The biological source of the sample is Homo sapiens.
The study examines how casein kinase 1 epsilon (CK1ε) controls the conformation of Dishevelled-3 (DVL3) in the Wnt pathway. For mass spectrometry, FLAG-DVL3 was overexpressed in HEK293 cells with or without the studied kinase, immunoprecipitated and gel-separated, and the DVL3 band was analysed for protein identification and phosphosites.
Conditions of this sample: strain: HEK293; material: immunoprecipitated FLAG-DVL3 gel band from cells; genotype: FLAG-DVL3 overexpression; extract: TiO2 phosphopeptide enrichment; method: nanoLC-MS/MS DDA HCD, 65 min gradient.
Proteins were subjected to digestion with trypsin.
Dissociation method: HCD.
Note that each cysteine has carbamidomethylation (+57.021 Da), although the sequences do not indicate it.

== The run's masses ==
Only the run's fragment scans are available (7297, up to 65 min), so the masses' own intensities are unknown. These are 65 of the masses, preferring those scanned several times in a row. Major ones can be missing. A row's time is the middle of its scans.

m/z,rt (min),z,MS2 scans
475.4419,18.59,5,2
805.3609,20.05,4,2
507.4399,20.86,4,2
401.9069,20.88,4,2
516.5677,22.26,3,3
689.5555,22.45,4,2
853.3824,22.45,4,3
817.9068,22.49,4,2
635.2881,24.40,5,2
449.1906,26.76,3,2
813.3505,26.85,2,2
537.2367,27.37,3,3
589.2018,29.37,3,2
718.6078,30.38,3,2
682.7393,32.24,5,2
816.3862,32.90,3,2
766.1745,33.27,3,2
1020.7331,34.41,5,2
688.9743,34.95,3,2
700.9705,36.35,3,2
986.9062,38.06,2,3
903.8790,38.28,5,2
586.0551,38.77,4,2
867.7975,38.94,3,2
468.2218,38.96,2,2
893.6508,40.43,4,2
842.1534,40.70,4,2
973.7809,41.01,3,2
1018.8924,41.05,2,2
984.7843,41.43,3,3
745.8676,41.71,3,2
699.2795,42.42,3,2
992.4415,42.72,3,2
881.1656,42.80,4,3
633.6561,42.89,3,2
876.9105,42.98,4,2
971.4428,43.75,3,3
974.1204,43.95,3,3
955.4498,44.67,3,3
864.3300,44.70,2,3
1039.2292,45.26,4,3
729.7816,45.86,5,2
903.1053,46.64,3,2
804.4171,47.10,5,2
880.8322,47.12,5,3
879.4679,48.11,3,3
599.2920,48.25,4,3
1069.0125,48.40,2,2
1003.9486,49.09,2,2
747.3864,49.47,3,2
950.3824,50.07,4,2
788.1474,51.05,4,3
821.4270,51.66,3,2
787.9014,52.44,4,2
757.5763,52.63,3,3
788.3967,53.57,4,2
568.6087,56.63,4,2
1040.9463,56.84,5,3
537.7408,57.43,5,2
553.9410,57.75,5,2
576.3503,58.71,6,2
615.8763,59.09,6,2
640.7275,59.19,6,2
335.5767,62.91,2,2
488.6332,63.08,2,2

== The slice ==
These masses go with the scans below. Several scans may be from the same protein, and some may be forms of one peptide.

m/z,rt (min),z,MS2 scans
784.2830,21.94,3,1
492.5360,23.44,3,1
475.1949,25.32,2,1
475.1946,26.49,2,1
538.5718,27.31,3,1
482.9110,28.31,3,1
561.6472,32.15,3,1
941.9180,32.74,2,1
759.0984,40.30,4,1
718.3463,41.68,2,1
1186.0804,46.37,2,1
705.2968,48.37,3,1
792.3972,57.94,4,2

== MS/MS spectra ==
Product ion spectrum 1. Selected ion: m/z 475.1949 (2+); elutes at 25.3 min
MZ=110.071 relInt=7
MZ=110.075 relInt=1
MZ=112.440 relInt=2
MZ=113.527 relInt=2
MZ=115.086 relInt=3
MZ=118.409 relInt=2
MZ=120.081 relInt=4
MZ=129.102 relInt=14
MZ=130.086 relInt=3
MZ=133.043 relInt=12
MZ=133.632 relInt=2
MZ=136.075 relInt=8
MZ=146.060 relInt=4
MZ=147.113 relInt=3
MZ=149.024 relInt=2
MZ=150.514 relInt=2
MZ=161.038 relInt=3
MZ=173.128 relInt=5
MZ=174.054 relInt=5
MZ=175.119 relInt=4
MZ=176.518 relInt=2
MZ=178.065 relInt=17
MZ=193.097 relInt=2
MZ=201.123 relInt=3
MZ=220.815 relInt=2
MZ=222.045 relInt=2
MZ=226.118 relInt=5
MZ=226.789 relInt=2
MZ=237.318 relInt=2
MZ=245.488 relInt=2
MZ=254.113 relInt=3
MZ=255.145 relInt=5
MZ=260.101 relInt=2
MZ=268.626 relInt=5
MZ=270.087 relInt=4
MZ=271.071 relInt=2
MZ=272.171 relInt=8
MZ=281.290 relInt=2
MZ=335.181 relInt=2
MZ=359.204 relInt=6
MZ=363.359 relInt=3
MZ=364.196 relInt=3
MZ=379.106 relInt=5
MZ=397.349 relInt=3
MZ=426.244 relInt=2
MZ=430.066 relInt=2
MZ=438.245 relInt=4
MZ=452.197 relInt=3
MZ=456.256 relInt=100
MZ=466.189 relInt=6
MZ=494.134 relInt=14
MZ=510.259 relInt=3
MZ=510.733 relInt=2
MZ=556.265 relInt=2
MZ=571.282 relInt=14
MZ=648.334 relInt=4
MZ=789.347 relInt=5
Peptide call: CW[Dioxidation]DPSPR [probable]
Source protein: Segment polarity protein dishevelled homolog DVL-3 (DVL3, Q92997)
Peak assignments: a1 at 133.043, y1 at 175.119, y2-NH3 at 255.145, y2 at 272.171, y3 at 359.204, b2 at 379.106, y4-H2O at 438.245, y4 at 456.256, parent-H2O^2 at 466.189, b3 at 494.134, y5 at 571.282, y6 at 789.347

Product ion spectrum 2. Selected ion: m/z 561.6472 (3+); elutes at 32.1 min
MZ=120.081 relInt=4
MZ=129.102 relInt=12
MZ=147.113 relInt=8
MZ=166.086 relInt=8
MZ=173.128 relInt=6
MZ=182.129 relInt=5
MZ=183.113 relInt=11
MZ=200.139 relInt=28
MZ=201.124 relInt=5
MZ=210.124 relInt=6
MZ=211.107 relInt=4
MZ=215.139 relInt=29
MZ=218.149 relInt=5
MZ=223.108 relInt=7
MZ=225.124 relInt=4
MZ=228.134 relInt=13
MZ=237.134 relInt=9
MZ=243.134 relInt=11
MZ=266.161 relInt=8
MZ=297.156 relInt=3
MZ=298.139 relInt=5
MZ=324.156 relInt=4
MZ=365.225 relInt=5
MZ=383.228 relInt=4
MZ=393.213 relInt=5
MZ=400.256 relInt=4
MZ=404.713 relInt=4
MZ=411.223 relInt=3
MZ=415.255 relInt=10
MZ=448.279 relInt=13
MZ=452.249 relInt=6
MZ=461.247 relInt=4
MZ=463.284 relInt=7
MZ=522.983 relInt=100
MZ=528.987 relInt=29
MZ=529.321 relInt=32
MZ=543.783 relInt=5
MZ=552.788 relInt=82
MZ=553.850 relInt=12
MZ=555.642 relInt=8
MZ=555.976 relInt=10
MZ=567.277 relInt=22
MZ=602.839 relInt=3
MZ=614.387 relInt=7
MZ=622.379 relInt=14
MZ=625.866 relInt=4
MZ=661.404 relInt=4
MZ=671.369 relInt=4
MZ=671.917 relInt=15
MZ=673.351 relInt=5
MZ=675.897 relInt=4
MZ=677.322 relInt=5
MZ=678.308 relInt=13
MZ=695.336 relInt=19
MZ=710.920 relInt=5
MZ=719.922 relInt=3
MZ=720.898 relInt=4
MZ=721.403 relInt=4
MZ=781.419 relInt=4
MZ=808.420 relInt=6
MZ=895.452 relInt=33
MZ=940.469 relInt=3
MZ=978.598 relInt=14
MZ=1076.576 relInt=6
Peptide call: EIVHKPGPITLT[Phospho]VAK [possible] or EIVHKPGPIT[Phospho]LTVAK [possible]
Localization is not certain.
Source protein: Segment polarity protein dishevelled homolog DVL-3 (DVL3, Q92997)
Peak assignments, taking the likeliest candidate: y1-H2O at 129.102, y1 at 147.113, y2-H2O at 200.139, y2-NH3 at 201.124, a2 at 215.139, y2 at 218.149, b2-H2O at 225.124, b2 at 243.134, y5-H2O^2 at 297.156, y4-H3PO4 at 400.256, y7-NH3^2 at 404.713, b4-H2O at 461.247, parent-H3PO4^3 at 528.987, parent-H3PO4^3+i at 529.321, y11-H3PO4^2 at 553.850, parent-H2O^3 at 555.642, parent-NH3^3 at 555.976, y11^2 at 602.839, y6-H3PO4 at 614.387, y12-H3PO4^2 at 622.379, y12^2 at 671.369, y13-H3PO4^2 at 671.917, y6-NH3 at 695.336, b14-H3PO4^2 at 719.922, y13^2 at 720.898, y13^2+i at 721.403, y7-NH3 at 808.420, y10-H3PO4 at 978.598, y10 at 1076.576

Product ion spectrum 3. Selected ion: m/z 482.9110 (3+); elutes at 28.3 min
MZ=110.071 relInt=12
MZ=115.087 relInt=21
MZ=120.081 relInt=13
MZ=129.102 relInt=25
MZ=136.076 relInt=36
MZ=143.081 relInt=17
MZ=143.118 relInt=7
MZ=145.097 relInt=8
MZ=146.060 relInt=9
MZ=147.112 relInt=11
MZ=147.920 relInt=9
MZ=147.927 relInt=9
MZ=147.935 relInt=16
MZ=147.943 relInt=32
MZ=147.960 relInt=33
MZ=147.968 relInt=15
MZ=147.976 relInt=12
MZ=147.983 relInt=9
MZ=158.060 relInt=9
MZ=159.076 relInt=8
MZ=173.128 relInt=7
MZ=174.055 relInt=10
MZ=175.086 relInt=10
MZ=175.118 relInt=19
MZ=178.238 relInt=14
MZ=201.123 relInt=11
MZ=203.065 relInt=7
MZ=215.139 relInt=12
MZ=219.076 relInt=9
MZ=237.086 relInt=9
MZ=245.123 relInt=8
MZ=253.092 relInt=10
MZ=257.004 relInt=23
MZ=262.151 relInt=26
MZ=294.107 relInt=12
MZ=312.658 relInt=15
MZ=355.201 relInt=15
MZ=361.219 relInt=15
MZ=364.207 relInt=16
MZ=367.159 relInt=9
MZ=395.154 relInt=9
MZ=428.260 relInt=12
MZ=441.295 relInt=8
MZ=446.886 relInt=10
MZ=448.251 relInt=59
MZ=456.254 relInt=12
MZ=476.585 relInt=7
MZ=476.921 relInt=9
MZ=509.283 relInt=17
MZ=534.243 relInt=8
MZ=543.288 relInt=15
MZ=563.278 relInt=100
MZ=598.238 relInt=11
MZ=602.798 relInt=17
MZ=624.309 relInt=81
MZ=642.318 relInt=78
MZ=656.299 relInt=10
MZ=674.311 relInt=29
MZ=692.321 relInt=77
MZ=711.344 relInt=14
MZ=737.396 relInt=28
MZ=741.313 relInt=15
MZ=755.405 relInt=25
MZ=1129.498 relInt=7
Peptide call: EIRQDIEDSVSR [confident]
Source protein: RNA helicase aquarius (AQR, O60306)
Peak assignments: y1 at 175.118, DS internal at 203.065, a2 at 215.139, y2-NH3 at 245.123, y2 at 262.151, b5-H2O^2 at 312.658, y3 at 361.219, y4 at 448.251, b4-H2O at 509.283, y5 at 563.278, y10^2 at 602.798, b5-H2O at 624.309, b5 at 642.318, y6-H2O at 674.311, y6 at 692.321, b6-H2O at 737.396, b6 at 755.405

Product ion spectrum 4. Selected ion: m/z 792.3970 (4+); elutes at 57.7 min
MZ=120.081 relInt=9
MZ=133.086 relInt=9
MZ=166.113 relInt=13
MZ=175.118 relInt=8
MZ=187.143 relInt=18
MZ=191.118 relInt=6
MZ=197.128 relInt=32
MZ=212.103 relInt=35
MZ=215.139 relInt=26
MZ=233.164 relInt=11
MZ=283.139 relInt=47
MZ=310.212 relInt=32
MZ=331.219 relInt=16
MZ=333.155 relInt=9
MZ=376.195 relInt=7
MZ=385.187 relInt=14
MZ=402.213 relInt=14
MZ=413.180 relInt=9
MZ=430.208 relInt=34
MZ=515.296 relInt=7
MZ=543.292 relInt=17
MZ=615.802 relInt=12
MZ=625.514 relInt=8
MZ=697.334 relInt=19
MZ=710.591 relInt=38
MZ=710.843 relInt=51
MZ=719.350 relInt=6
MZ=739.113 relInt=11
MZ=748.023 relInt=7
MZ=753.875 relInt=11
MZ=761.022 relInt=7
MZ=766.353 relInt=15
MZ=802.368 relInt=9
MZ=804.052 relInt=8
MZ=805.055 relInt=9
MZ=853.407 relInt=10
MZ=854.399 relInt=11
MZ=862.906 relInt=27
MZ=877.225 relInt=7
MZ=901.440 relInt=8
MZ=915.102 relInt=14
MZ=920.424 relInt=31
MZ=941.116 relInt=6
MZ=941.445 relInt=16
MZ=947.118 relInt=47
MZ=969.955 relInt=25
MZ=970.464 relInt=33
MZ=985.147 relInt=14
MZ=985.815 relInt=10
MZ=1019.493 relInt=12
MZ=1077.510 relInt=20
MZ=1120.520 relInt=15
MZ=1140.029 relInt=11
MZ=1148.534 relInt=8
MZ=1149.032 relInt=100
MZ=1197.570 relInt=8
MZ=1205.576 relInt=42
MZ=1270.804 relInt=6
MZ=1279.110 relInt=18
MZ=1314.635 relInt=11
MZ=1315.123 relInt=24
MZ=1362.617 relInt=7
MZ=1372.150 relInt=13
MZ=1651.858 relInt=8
Peptide call: ITIPNAFIGSDVVDW[Dioxidation]LYHNVEGFTDRR [probable]
Source protein: Segment polarity protein dishevelled homolog DVL-3 (DVL3, Q92997)
Peak assignments: immonium F at 120.081, y2^2 at 166.113, y1 at 175.118, a2 at 187.143, b2-H2O at 197.128, PN internal at 212.103, b2 at 215.139, PNA internal at 283.139, b3-H2O at 310.212, y2 at 331.219, NAF internal at 333.155, y6^2 at 376.195, PNAF internal at 430.208, PNAFI internal at 543.292, y10^2 at 615.802, y11^2 at 697.334, y24^4 at 710.591, y24^4+i at 710.843, y12^2 at 753.875, y19^3 at 766.353, y20^3 at 804.052, y13-NH3^2 at 854.399, y13^2 at 862.906, y14^2 at 920.424, y24^3 at 947.118, y15^2 at 969.955, y15^2+i at 970.464, y16^2 at 1019.493, y18^2 at 1120.520, y19-H2O^2 at 1140.029, y19^2 at 1149.032, y20^2 at 1205.576, y21^2 at 1279.110, y22^2 at 1314.635

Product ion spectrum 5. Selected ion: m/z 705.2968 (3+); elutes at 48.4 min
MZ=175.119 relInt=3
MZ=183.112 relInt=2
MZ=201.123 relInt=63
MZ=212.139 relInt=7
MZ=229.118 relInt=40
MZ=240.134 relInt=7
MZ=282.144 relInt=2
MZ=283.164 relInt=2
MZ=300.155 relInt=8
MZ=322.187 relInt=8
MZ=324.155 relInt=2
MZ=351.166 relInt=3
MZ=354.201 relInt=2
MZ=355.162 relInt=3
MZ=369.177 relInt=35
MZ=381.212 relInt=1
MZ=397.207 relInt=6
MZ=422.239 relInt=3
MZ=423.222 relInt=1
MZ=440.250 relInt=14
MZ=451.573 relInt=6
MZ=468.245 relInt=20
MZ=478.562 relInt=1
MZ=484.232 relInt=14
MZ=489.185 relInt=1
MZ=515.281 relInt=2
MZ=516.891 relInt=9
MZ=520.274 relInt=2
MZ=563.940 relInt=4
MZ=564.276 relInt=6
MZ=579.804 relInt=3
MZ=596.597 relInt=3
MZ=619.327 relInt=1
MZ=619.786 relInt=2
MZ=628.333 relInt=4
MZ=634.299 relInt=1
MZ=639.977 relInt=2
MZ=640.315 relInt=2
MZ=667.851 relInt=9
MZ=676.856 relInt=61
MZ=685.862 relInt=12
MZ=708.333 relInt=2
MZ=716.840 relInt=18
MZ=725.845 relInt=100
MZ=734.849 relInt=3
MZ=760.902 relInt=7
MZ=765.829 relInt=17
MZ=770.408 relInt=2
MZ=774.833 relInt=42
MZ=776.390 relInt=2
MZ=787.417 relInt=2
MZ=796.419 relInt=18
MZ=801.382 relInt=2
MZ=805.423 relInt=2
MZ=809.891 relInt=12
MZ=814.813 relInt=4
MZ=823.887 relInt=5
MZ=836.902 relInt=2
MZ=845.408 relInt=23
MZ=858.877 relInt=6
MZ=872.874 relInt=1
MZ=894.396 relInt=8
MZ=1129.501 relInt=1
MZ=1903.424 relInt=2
Peptide call: DLAS[Phospho]VPPELTAS[Phospho]RQS[Phospho]FR [possible] or DLAS[Phospho]VPPELT[Phospho]ASRQS[Phospho]FR [possible]
Localization is not certain.
Source protein: Segment polarity protein dishevelled homolog DVL-3 (DVL3, Q92997)
Peak assignments, taking the likeliest candidate: y1 at 175.119, a2 at 201.123, b2 at 229.118, b3-H2O at 282.144, b3 at 300.155, y2 at 322.187, PPE internal at 324.155, b4-H3PO4 at 369.177, VPPE internal at 423.222, b5-H3PO4 at 468.245, y3 at 489.185, y9-H3PO4^2 at 564.276, y12-H3PO4^2 at 725.845, y12-H2O^2 at 765.829, y12^2 at 774.833, y14-H3PO4^2 at 858.877, y15-H3PO4^2 at 894.396

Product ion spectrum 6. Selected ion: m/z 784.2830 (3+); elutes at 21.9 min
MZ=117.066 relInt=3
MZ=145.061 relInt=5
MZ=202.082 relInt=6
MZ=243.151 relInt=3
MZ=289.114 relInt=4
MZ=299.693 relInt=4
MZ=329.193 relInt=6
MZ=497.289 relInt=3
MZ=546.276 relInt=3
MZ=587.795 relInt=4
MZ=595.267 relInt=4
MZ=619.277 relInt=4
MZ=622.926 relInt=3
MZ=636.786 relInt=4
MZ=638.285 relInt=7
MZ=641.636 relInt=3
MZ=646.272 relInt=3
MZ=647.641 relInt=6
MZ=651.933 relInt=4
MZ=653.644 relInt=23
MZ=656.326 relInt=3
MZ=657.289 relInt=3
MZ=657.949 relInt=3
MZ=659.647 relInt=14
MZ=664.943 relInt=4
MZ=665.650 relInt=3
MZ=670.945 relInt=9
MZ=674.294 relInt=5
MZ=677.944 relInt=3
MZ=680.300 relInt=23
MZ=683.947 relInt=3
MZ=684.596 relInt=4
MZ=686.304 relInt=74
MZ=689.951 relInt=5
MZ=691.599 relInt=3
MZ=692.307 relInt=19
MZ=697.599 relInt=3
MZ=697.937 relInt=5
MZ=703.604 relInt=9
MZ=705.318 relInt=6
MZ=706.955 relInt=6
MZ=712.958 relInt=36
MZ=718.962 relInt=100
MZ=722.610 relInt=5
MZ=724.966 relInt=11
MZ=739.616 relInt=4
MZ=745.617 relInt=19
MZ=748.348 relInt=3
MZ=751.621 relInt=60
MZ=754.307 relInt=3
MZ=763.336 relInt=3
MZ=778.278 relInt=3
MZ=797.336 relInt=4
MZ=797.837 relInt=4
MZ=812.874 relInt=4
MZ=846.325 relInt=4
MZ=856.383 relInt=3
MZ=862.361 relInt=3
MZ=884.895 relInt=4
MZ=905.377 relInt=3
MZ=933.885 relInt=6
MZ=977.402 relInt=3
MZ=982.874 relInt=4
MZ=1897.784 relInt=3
Peptide call: SGGSGSES[Phospho]DHT[Phospho]T[Phospho]RSS[Phospho]LRGPR [possible] or SGGSGSES[Phospho]DHT[Phospho]TRS[Phospho]S[Phospho]LRGPR [unlikely] or SGGSGSES[Phospho]DHT[Phospho]T[Phospho]RS[Phospho]SLRGPR [unlikely]
Localization is not certain.
Source protein: Segment polarity protein dishevelled homolog DVL-3 (DVL3, Q92997)
Peak assignments, taking the likeliest candidate: a2 at 117.066, b2 at 145.061, b3 at 202.082, y4^2 at 243.151, b4 at 289.114, y5^2 at 299.693, y3 at 329.193, y9-H3PO4^2 at 546.276, y9^2 at 595.267, y10-H3PO4^2 at 636.786, y11-H3PO4^2 at 705.318, y6-NH3 at 748.348, parent-H3PO4^3 at 751.621, y11^2 at 754.307, parent-H2O^3 at 778.278, y13-H3PO4^2 at 846.325, y16-H3PO4^2 at 982.874

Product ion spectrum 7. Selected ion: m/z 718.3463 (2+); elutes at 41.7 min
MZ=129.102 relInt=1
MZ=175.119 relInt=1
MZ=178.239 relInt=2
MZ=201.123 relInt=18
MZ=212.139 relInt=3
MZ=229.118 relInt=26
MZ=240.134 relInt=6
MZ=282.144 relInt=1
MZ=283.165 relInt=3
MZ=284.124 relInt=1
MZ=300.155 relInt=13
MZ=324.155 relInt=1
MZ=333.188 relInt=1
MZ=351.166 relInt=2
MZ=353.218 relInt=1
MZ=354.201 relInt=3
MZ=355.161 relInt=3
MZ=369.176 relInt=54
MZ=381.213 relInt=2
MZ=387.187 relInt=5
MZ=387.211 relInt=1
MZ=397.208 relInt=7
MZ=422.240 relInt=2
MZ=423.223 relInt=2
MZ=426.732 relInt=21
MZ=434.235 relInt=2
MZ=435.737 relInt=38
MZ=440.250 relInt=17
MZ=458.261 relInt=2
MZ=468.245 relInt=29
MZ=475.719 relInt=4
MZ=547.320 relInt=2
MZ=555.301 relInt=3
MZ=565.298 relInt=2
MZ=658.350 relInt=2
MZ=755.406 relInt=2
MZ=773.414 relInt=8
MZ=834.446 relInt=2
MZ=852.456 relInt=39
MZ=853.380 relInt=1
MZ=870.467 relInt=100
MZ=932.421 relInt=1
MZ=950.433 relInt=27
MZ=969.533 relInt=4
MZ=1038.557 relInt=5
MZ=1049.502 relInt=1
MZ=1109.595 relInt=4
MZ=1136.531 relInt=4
Peptide call: DLAS[Phospho]VPPELTASR [probable] or DLASVPPELT[Phospho]ASR [unlikely]
Localization is not certain.
Source protein: Segment polarity protein dishevelled homolog DVL-3 (DVL3, Q92997)
Peak assignments, taking the likeliest candidate: y1 at 175.119, a2 at 201.123, b2 at 229.118, b3-H2O at 282.144, b3 at 300.155, PPE internal at 324.155, y3 at 333.188, b4-H3PO4 at 369.176, y7^2 at 387.211, VPPE internal at 423.223, y8-H2O^2 at 426.732, y4 at 434.235, y8^2 at 435.737, b5-H3PO4 at 468.245, y5 at 547.320, y11-H3PO4^2 at 555.301, b6-H3PO4 at 565.298, y6-H2O at 658.350, y7-H2O at 755.406, y7 at 773.414, y8-H2O at 852.456, y8 at 870.467, y9 at 969.533, y10-H3PO4 at 1038.557, y11-H3PO4 at 1109.595, y10 at 1136.531

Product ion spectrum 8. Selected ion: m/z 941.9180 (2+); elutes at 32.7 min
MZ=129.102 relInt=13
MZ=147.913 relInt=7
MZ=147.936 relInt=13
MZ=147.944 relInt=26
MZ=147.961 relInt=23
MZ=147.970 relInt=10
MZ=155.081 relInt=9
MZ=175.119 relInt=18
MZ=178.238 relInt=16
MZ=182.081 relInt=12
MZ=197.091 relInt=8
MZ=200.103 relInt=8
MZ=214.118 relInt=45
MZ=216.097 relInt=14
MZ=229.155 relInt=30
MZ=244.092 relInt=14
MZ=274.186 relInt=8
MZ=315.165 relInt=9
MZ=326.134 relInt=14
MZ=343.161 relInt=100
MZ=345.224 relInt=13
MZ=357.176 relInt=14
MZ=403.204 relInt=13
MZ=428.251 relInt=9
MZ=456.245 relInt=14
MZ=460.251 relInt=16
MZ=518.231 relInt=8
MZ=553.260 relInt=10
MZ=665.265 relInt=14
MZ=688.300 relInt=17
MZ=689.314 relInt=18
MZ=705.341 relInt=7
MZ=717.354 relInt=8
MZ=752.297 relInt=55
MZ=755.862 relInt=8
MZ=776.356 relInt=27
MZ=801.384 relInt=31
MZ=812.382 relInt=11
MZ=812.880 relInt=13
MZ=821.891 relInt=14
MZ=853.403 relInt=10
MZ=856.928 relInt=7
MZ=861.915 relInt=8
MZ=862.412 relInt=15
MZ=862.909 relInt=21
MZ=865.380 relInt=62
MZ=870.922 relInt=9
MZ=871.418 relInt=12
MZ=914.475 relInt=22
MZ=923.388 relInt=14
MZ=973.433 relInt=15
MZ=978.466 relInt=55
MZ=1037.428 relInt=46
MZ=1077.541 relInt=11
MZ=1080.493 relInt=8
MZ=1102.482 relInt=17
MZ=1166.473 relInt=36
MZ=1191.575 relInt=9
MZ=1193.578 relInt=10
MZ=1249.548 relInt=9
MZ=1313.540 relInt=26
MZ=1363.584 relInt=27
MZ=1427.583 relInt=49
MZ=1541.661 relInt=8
Peptide call: VNEINFENM[Oxidation]SNDDAVR [confident]
Source protein: Segment polarity protein dishevelled homolog DVL-3 (DVL3, Q92997)
Peak assignments: y1 at 175.119, b2-NH3 at 197.091, b2 at 214.118, y2 at 274.186, a3 at 315.165, b3-NH3 at 326.134, b3 at 343.161, y3 at 345.224, NEI internal at 357.176, a4 at 428.251, b4 at 456.245, y4 at 460.251, b5-NH3 at 553.260, y6 at 689.314, b6 at 717.354, y7 at 776.356, y8 at 923.388, y9-CH4SO at 973.433, y9 at 1037.428, y10 at 1166.473, y11-CH4SO at 1249.548, y11 at 1313.540, y12-CH4SO at 1363.584, y12 at 1427.583

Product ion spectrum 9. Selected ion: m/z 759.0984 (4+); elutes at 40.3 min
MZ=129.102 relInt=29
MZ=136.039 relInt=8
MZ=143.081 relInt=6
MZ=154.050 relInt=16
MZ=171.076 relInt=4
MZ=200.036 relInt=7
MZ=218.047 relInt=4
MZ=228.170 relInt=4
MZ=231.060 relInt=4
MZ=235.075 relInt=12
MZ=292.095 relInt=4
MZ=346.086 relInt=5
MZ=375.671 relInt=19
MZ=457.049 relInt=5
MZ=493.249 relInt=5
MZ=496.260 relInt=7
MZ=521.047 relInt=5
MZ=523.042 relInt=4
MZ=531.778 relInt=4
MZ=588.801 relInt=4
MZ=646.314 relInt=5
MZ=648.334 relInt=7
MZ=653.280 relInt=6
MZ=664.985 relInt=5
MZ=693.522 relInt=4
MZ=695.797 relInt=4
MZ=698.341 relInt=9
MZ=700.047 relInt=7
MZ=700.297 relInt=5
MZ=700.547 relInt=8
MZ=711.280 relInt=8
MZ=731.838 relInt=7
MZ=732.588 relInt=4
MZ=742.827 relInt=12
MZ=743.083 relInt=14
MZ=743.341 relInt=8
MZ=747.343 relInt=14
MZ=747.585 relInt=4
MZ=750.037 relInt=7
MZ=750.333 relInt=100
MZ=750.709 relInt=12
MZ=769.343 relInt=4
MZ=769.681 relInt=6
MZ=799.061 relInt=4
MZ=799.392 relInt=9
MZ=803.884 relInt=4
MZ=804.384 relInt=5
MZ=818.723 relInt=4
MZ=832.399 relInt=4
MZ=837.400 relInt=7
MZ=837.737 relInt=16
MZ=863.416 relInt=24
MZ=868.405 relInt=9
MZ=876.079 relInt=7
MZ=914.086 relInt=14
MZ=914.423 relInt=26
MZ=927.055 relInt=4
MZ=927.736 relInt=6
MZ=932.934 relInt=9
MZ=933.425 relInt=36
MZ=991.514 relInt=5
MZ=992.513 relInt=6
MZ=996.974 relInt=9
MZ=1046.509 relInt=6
Peptide call: SMDQ[Deamidated]DFGVVKEEIFDDNAKLPCFNGR via the M+1 peak [likely] or SMDQDFGVVKEEIFDDNAKLPCFNGR via the M+2 peak [unlikely]
Deamidation and a 13C precursor both add about 1 Da.
Source protein: Segment polarity protein dishevelled homolog DVL-1 (DVL1, O14640) (or a close relative)
Peak assignments, taking the likeliest candidate: y6^2 at 375.671, y4 at 493.249, y8^2 at 496.260, y9^2 at 531.778, y10^2 at 588.801, y11^2 at 646.314, y5 at 653.280, y6 at 750.333, y7 at 863.416, y8 at 991.514, y8+i at 992.513

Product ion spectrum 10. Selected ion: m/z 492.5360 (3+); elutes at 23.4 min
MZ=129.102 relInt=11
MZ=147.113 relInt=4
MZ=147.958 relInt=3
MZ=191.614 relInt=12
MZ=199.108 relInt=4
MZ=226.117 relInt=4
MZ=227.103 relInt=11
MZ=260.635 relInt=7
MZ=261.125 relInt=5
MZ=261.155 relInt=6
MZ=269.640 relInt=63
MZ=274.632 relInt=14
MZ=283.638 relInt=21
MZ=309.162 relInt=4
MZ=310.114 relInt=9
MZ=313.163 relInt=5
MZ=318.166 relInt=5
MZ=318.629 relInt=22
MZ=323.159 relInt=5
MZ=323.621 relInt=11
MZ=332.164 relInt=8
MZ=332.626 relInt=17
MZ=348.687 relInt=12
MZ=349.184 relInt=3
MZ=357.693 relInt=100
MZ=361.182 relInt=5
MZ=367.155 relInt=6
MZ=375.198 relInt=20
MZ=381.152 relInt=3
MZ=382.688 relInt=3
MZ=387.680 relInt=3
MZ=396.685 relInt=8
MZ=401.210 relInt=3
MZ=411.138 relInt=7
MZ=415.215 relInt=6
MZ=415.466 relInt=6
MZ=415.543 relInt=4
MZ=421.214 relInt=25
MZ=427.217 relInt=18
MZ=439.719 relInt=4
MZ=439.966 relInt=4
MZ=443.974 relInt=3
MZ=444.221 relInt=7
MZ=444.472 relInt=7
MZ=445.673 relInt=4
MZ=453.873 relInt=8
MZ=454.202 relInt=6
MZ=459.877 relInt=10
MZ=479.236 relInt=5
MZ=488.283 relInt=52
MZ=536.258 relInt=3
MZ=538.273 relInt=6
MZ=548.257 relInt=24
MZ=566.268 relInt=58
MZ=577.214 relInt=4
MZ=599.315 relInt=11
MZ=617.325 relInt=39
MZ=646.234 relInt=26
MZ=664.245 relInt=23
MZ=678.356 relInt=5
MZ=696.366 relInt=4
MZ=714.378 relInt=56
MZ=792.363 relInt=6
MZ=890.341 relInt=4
Peptide call: S[Phospho]RSPS[Phospho]SPELNNK [possible] or SRS[Phospho]PS[Phospho]SPELNNK [possible] or SRS[Phospho]PSS[Phospho]PELNNK [unlikely] or S[Phospho]RSPSS[Phospho]PELNNK [unlikely]
Localization is not certain.
Source protein: Serine/arginine repetitive matrix protein 2 (SRRM2, Q9UQ35)
Peak assignments, taking the likeliest candidate: y1-H2O at 129.102, y1 at 147.113, PE-CO internal at 199.108, PE internal at 227.103, y2 at 261.155, b3-H3PO4 at 313.163, b6-H3PO4^2 at 332.626, y6-H2O^2 at 348.687, y6^2 at 357.693, y3 at 375.198, b7-H3PO4^2 at 381.152, y7^2 at 401.210, b3 at 411.138, SPEL internal at 427.217, b8-H3PO4^2 at 445.673, parent-H3PO4^3 at 459.877, y4 at 488.283, b5-H3PO4 at 577.214, y5-H2O at 599.315, y5 at 617.325, b6-H3PO4 at 664.245, y6-H2O at 696.366, y6 at 714.378, b8-H3PO4 at 890.341

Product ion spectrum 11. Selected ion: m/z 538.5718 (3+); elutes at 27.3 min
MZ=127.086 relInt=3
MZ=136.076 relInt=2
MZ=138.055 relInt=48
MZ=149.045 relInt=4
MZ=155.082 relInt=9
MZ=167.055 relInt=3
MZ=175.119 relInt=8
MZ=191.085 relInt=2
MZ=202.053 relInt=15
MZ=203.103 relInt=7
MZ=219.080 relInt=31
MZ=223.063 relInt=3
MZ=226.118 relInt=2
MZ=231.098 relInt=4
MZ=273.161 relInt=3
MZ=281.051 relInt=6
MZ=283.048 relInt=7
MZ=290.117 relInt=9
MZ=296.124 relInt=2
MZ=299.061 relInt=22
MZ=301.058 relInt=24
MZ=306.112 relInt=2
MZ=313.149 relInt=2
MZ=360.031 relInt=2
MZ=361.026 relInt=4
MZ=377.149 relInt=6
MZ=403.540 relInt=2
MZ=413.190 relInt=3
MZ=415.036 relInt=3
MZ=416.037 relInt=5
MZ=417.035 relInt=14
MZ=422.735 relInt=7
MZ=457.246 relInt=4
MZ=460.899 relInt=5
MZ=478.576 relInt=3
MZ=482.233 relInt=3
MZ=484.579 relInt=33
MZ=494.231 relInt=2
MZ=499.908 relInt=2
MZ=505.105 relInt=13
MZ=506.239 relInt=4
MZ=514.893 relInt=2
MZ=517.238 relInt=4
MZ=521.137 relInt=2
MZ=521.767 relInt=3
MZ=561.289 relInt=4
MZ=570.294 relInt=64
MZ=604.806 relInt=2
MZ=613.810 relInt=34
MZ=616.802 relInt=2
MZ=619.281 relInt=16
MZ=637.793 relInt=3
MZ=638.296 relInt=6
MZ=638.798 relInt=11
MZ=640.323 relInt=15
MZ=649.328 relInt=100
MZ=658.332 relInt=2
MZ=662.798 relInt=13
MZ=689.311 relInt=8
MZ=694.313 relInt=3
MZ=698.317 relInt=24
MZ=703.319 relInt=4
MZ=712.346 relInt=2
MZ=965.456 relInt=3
Peptide call: AM[Oxidation]ASPES[Phospho]GLEVRDR [confident]
Source protein: Segment polarity protein dishevelled homolog DVL-3 (DVL3, Q92997)
Peak assignments: b2-CH4SO at 155.082, y1 at 175.119, a2 at 191.085, b2 at 219.080, b3-CH4SO at 226.118, y4^2 at 273.161, b3 at 290.117, M[Oxidation]AS internal at 306.112, b4-CH4SO at 313.149, b4 at 377.149, y7^2 at 422.735, y8-H3PO4^2 at 457.246, y8^2 at 506.239, y13^3 at 514.893, parent-CH4SO^3 at 517.238, y9-H3PO4^2 at 521.767, y10-H3PO4^2 at 570.294, y11-H3PO4^2 at 613.810, y10^2 at 619.281, y12-H3PO4^2 at 649.328, y11^2 at 662.798, y12-H2O^2 at 689.311, y12^2 at 698.317

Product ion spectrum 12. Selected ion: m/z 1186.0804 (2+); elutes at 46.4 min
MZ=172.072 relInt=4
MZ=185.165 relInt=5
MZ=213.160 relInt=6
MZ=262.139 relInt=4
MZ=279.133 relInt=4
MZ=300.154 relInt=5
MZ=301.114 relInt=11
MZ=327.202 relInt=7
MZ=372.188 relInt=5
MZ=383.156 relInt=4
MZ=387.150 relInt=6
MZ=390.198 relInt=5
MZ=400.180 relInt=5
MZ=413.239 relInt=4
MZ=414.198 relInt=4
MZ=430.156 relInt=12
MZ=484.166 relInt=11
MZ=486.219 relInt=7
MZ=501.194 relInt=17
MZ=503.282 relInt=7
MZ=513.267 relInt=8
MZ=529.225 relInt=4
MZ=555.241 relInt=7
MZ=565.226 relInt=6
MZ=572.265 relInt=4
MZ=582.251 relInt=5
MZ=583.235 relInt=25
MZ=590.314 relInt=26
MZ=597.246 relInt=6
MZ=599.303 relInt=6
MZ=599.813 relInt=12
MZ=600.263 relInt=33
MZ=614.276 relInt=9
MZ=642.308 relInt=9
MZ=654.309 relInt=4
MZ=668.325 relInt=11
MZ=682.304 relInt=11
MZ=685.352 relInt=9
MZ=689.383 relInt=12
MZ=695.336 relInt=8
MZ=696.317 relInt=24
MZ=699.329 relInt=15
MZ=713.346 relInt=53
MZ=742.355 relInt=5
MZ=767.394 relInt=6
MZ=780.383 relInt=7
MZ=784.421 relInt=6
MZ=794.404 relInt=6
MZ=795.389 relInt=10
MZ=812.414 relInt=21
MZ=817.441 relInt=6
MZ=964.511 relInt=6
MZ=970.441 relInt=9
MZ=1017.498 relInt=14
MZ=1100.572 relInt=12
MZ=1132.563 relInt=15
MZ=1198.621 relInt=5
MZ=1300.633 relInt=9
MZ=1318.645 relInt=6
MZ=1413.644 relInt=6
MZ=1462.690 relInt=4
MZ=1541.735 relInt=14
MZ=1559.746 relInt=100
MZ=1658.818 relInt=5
Peptide call: IVNGEEAVPGSWPW[Dioxidation]QVSLQDK [possible] or IVNGEEAVPGSW[Dioxidation]PWQVSLQDK [possible]
Localization is not certain.
Source protein: Chymotrypsinogen A (P00766, Bos taurus), a common contaminant
Peak assignments, taking the likeliest candidate: NG internal at 172.072, a2 at 185.165, b2 at 213.160, y2 at 262.139, EAV internal at 300.154, NGE internal at 301.114, b3 at 327.202, y3-H2O at 372.188, GEEA internal at 387.150, y3 at 390.198, VNGE internal at 400.180, NGEE internal at 430.156, y4 at 503.282, b5 at 513.267, y5 at 590.314, b6 at 642.308, a7 at 685.352, y6 at 689.383, b7-H2O at 695.336, b7-NH3 at 696.317, b7 at 713.346, y13^2 at 780.383, a8 at 784.421, b8-H2O at 794.404, b8-NH3 at 795.389, b8 at 812.414, y7 at 817.441, y8-H2O at 1017.498, y9 at 1132.563, y10-H2O at 1300.633, y10 at 1318.645, y12 at 1462.690, y13-H2O at 1541.735, y13 at 1559.746, y14 at 1658.818

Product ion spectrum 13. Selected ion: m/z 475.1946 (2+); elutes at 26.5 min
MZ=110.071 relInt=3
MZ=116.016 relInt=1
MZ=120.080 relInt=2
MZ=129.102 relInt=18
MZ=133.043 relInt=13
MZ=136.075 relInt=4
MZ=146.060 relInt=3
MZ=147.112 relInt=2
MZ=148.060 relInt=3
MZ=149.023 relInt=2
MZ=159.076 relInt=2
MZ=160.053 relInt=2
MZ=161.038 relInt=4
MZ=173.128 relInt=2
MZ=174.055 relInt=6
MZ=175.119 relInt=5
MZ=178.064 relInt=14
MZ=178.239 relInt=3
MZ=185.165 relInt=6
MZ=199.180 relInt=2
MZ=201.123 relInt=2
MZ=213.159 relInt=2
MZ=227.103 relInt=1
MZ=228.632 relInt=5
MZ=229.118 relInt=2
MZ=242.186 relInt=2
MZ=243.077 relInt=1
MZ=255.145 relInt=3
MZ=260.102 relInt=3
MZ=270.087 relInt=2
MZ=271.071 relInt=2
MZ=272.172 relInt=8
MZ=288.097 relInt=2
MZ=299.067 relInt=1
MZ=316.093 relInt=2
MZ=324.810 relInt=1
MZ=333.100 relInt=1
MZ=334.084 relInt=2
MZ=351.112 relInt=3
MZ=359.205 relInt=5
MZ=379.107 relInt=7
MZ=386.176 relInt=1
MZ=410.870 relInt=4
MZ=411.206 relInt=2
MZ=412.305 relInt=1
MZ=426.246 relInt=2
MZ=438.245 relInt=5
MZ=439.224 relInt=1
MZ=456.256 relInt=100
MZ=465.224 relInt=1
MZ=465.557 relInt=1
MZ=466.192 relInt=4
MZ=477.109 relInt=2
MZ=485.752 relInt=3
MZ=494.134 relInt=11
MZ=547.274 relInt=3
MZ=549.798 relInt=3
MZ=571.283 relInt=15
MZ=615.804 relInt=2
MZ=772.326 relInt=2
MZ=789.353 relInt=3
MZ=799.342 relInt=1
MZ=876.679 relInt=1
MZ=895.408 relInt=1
Same precursor as scan 1. Shared peaks include scan 1's b2, b3, y1, y2, y3, y4, y5 and y6.
Peptide call: CW[Dioxidation]DPSPR [probable]
Source protein: Segment polarity protein dishevelled homolog DVL-3 (DVL3, Q92997)
Peak assignments: a1 at 133.043, y1 at 175.119, y4^2 at 228.632, y2-NH3 at 255.145, y2 at 272.172, a2 at 351.112, y3 at 359.205, b2 at 379.107, y6-H2O^2 at 386.176, y4-H2O at 438.245, y4 at 456.256, parent-H2O^2 at 466.192, b3 at 494.134, y5 at 571.283, y6-NH3 at 772.326, y6 at 789.353

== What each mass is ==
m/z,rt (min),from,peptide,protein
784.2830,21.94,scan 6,SGGSGSES[Phospho]DHT[Phospho]T[Phospho]RSS[Phospho]LRGPR (site uncertain),DVL3
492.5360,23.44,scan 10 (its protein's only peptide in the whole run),S[Phospho]RSPS[Phospho]SPELNNK (site uncertain),SRRM2 (rests on one peptide)
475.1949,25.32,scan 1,CW[Dioxidation]DPSPR,DVL3
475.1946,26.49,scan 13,CW[Dioxidation]DPSPR,DVL3
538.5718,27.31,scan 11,AM[Oxidation]ASPES[Phospho]GLEVRDR,DVL3
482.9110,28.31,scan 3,EIRQDIEDSVSR,AQR
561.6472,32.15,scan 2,EIVHKPGPITLT[Phospho]VAK (site uncertain),DVL3
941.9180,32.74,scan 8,VNEINFENM[Oxidation]SNDDAVR,DVL3
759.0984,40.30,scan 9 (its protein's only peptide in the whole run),SMDQ[Deamidated]DFGVVKEEIFDDNAKLPCFNGR via the M+1 peak (uncertain),DVL1 (or a close relative) (rests on one peptide)
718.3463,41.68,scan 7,DLAS[Phospho]VPPELTASR (site uncertain),DVL3
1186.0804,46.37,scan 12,IVNGEEAVPGSWPW[Dioxidation]QVSLQDK (site uncertain),"Chymotrypsinogen A (P00766) of Bos taurus, a contaminant"
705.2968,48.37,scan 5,DLAS[Phospho]VPPELTAS[Phospho]RQS[Phospho]FR (site uncertain),DVL3
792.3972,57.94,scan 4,ITIPNAFIGSDVVDW[Dioxidation]LYHNVEGFTDRR,DVL3

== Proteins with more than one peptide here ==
- Scans 1, 2, 4, 5, 6, 7, 8, 11 and 13: 8 peptides of Segment polarity protein dishevelled homolog DVL-3 (DVL3, Q92997). These scans cover residues 302-317, 321-342, 418-431, 436-462, 598-617 and 686-702 of its 716 residues.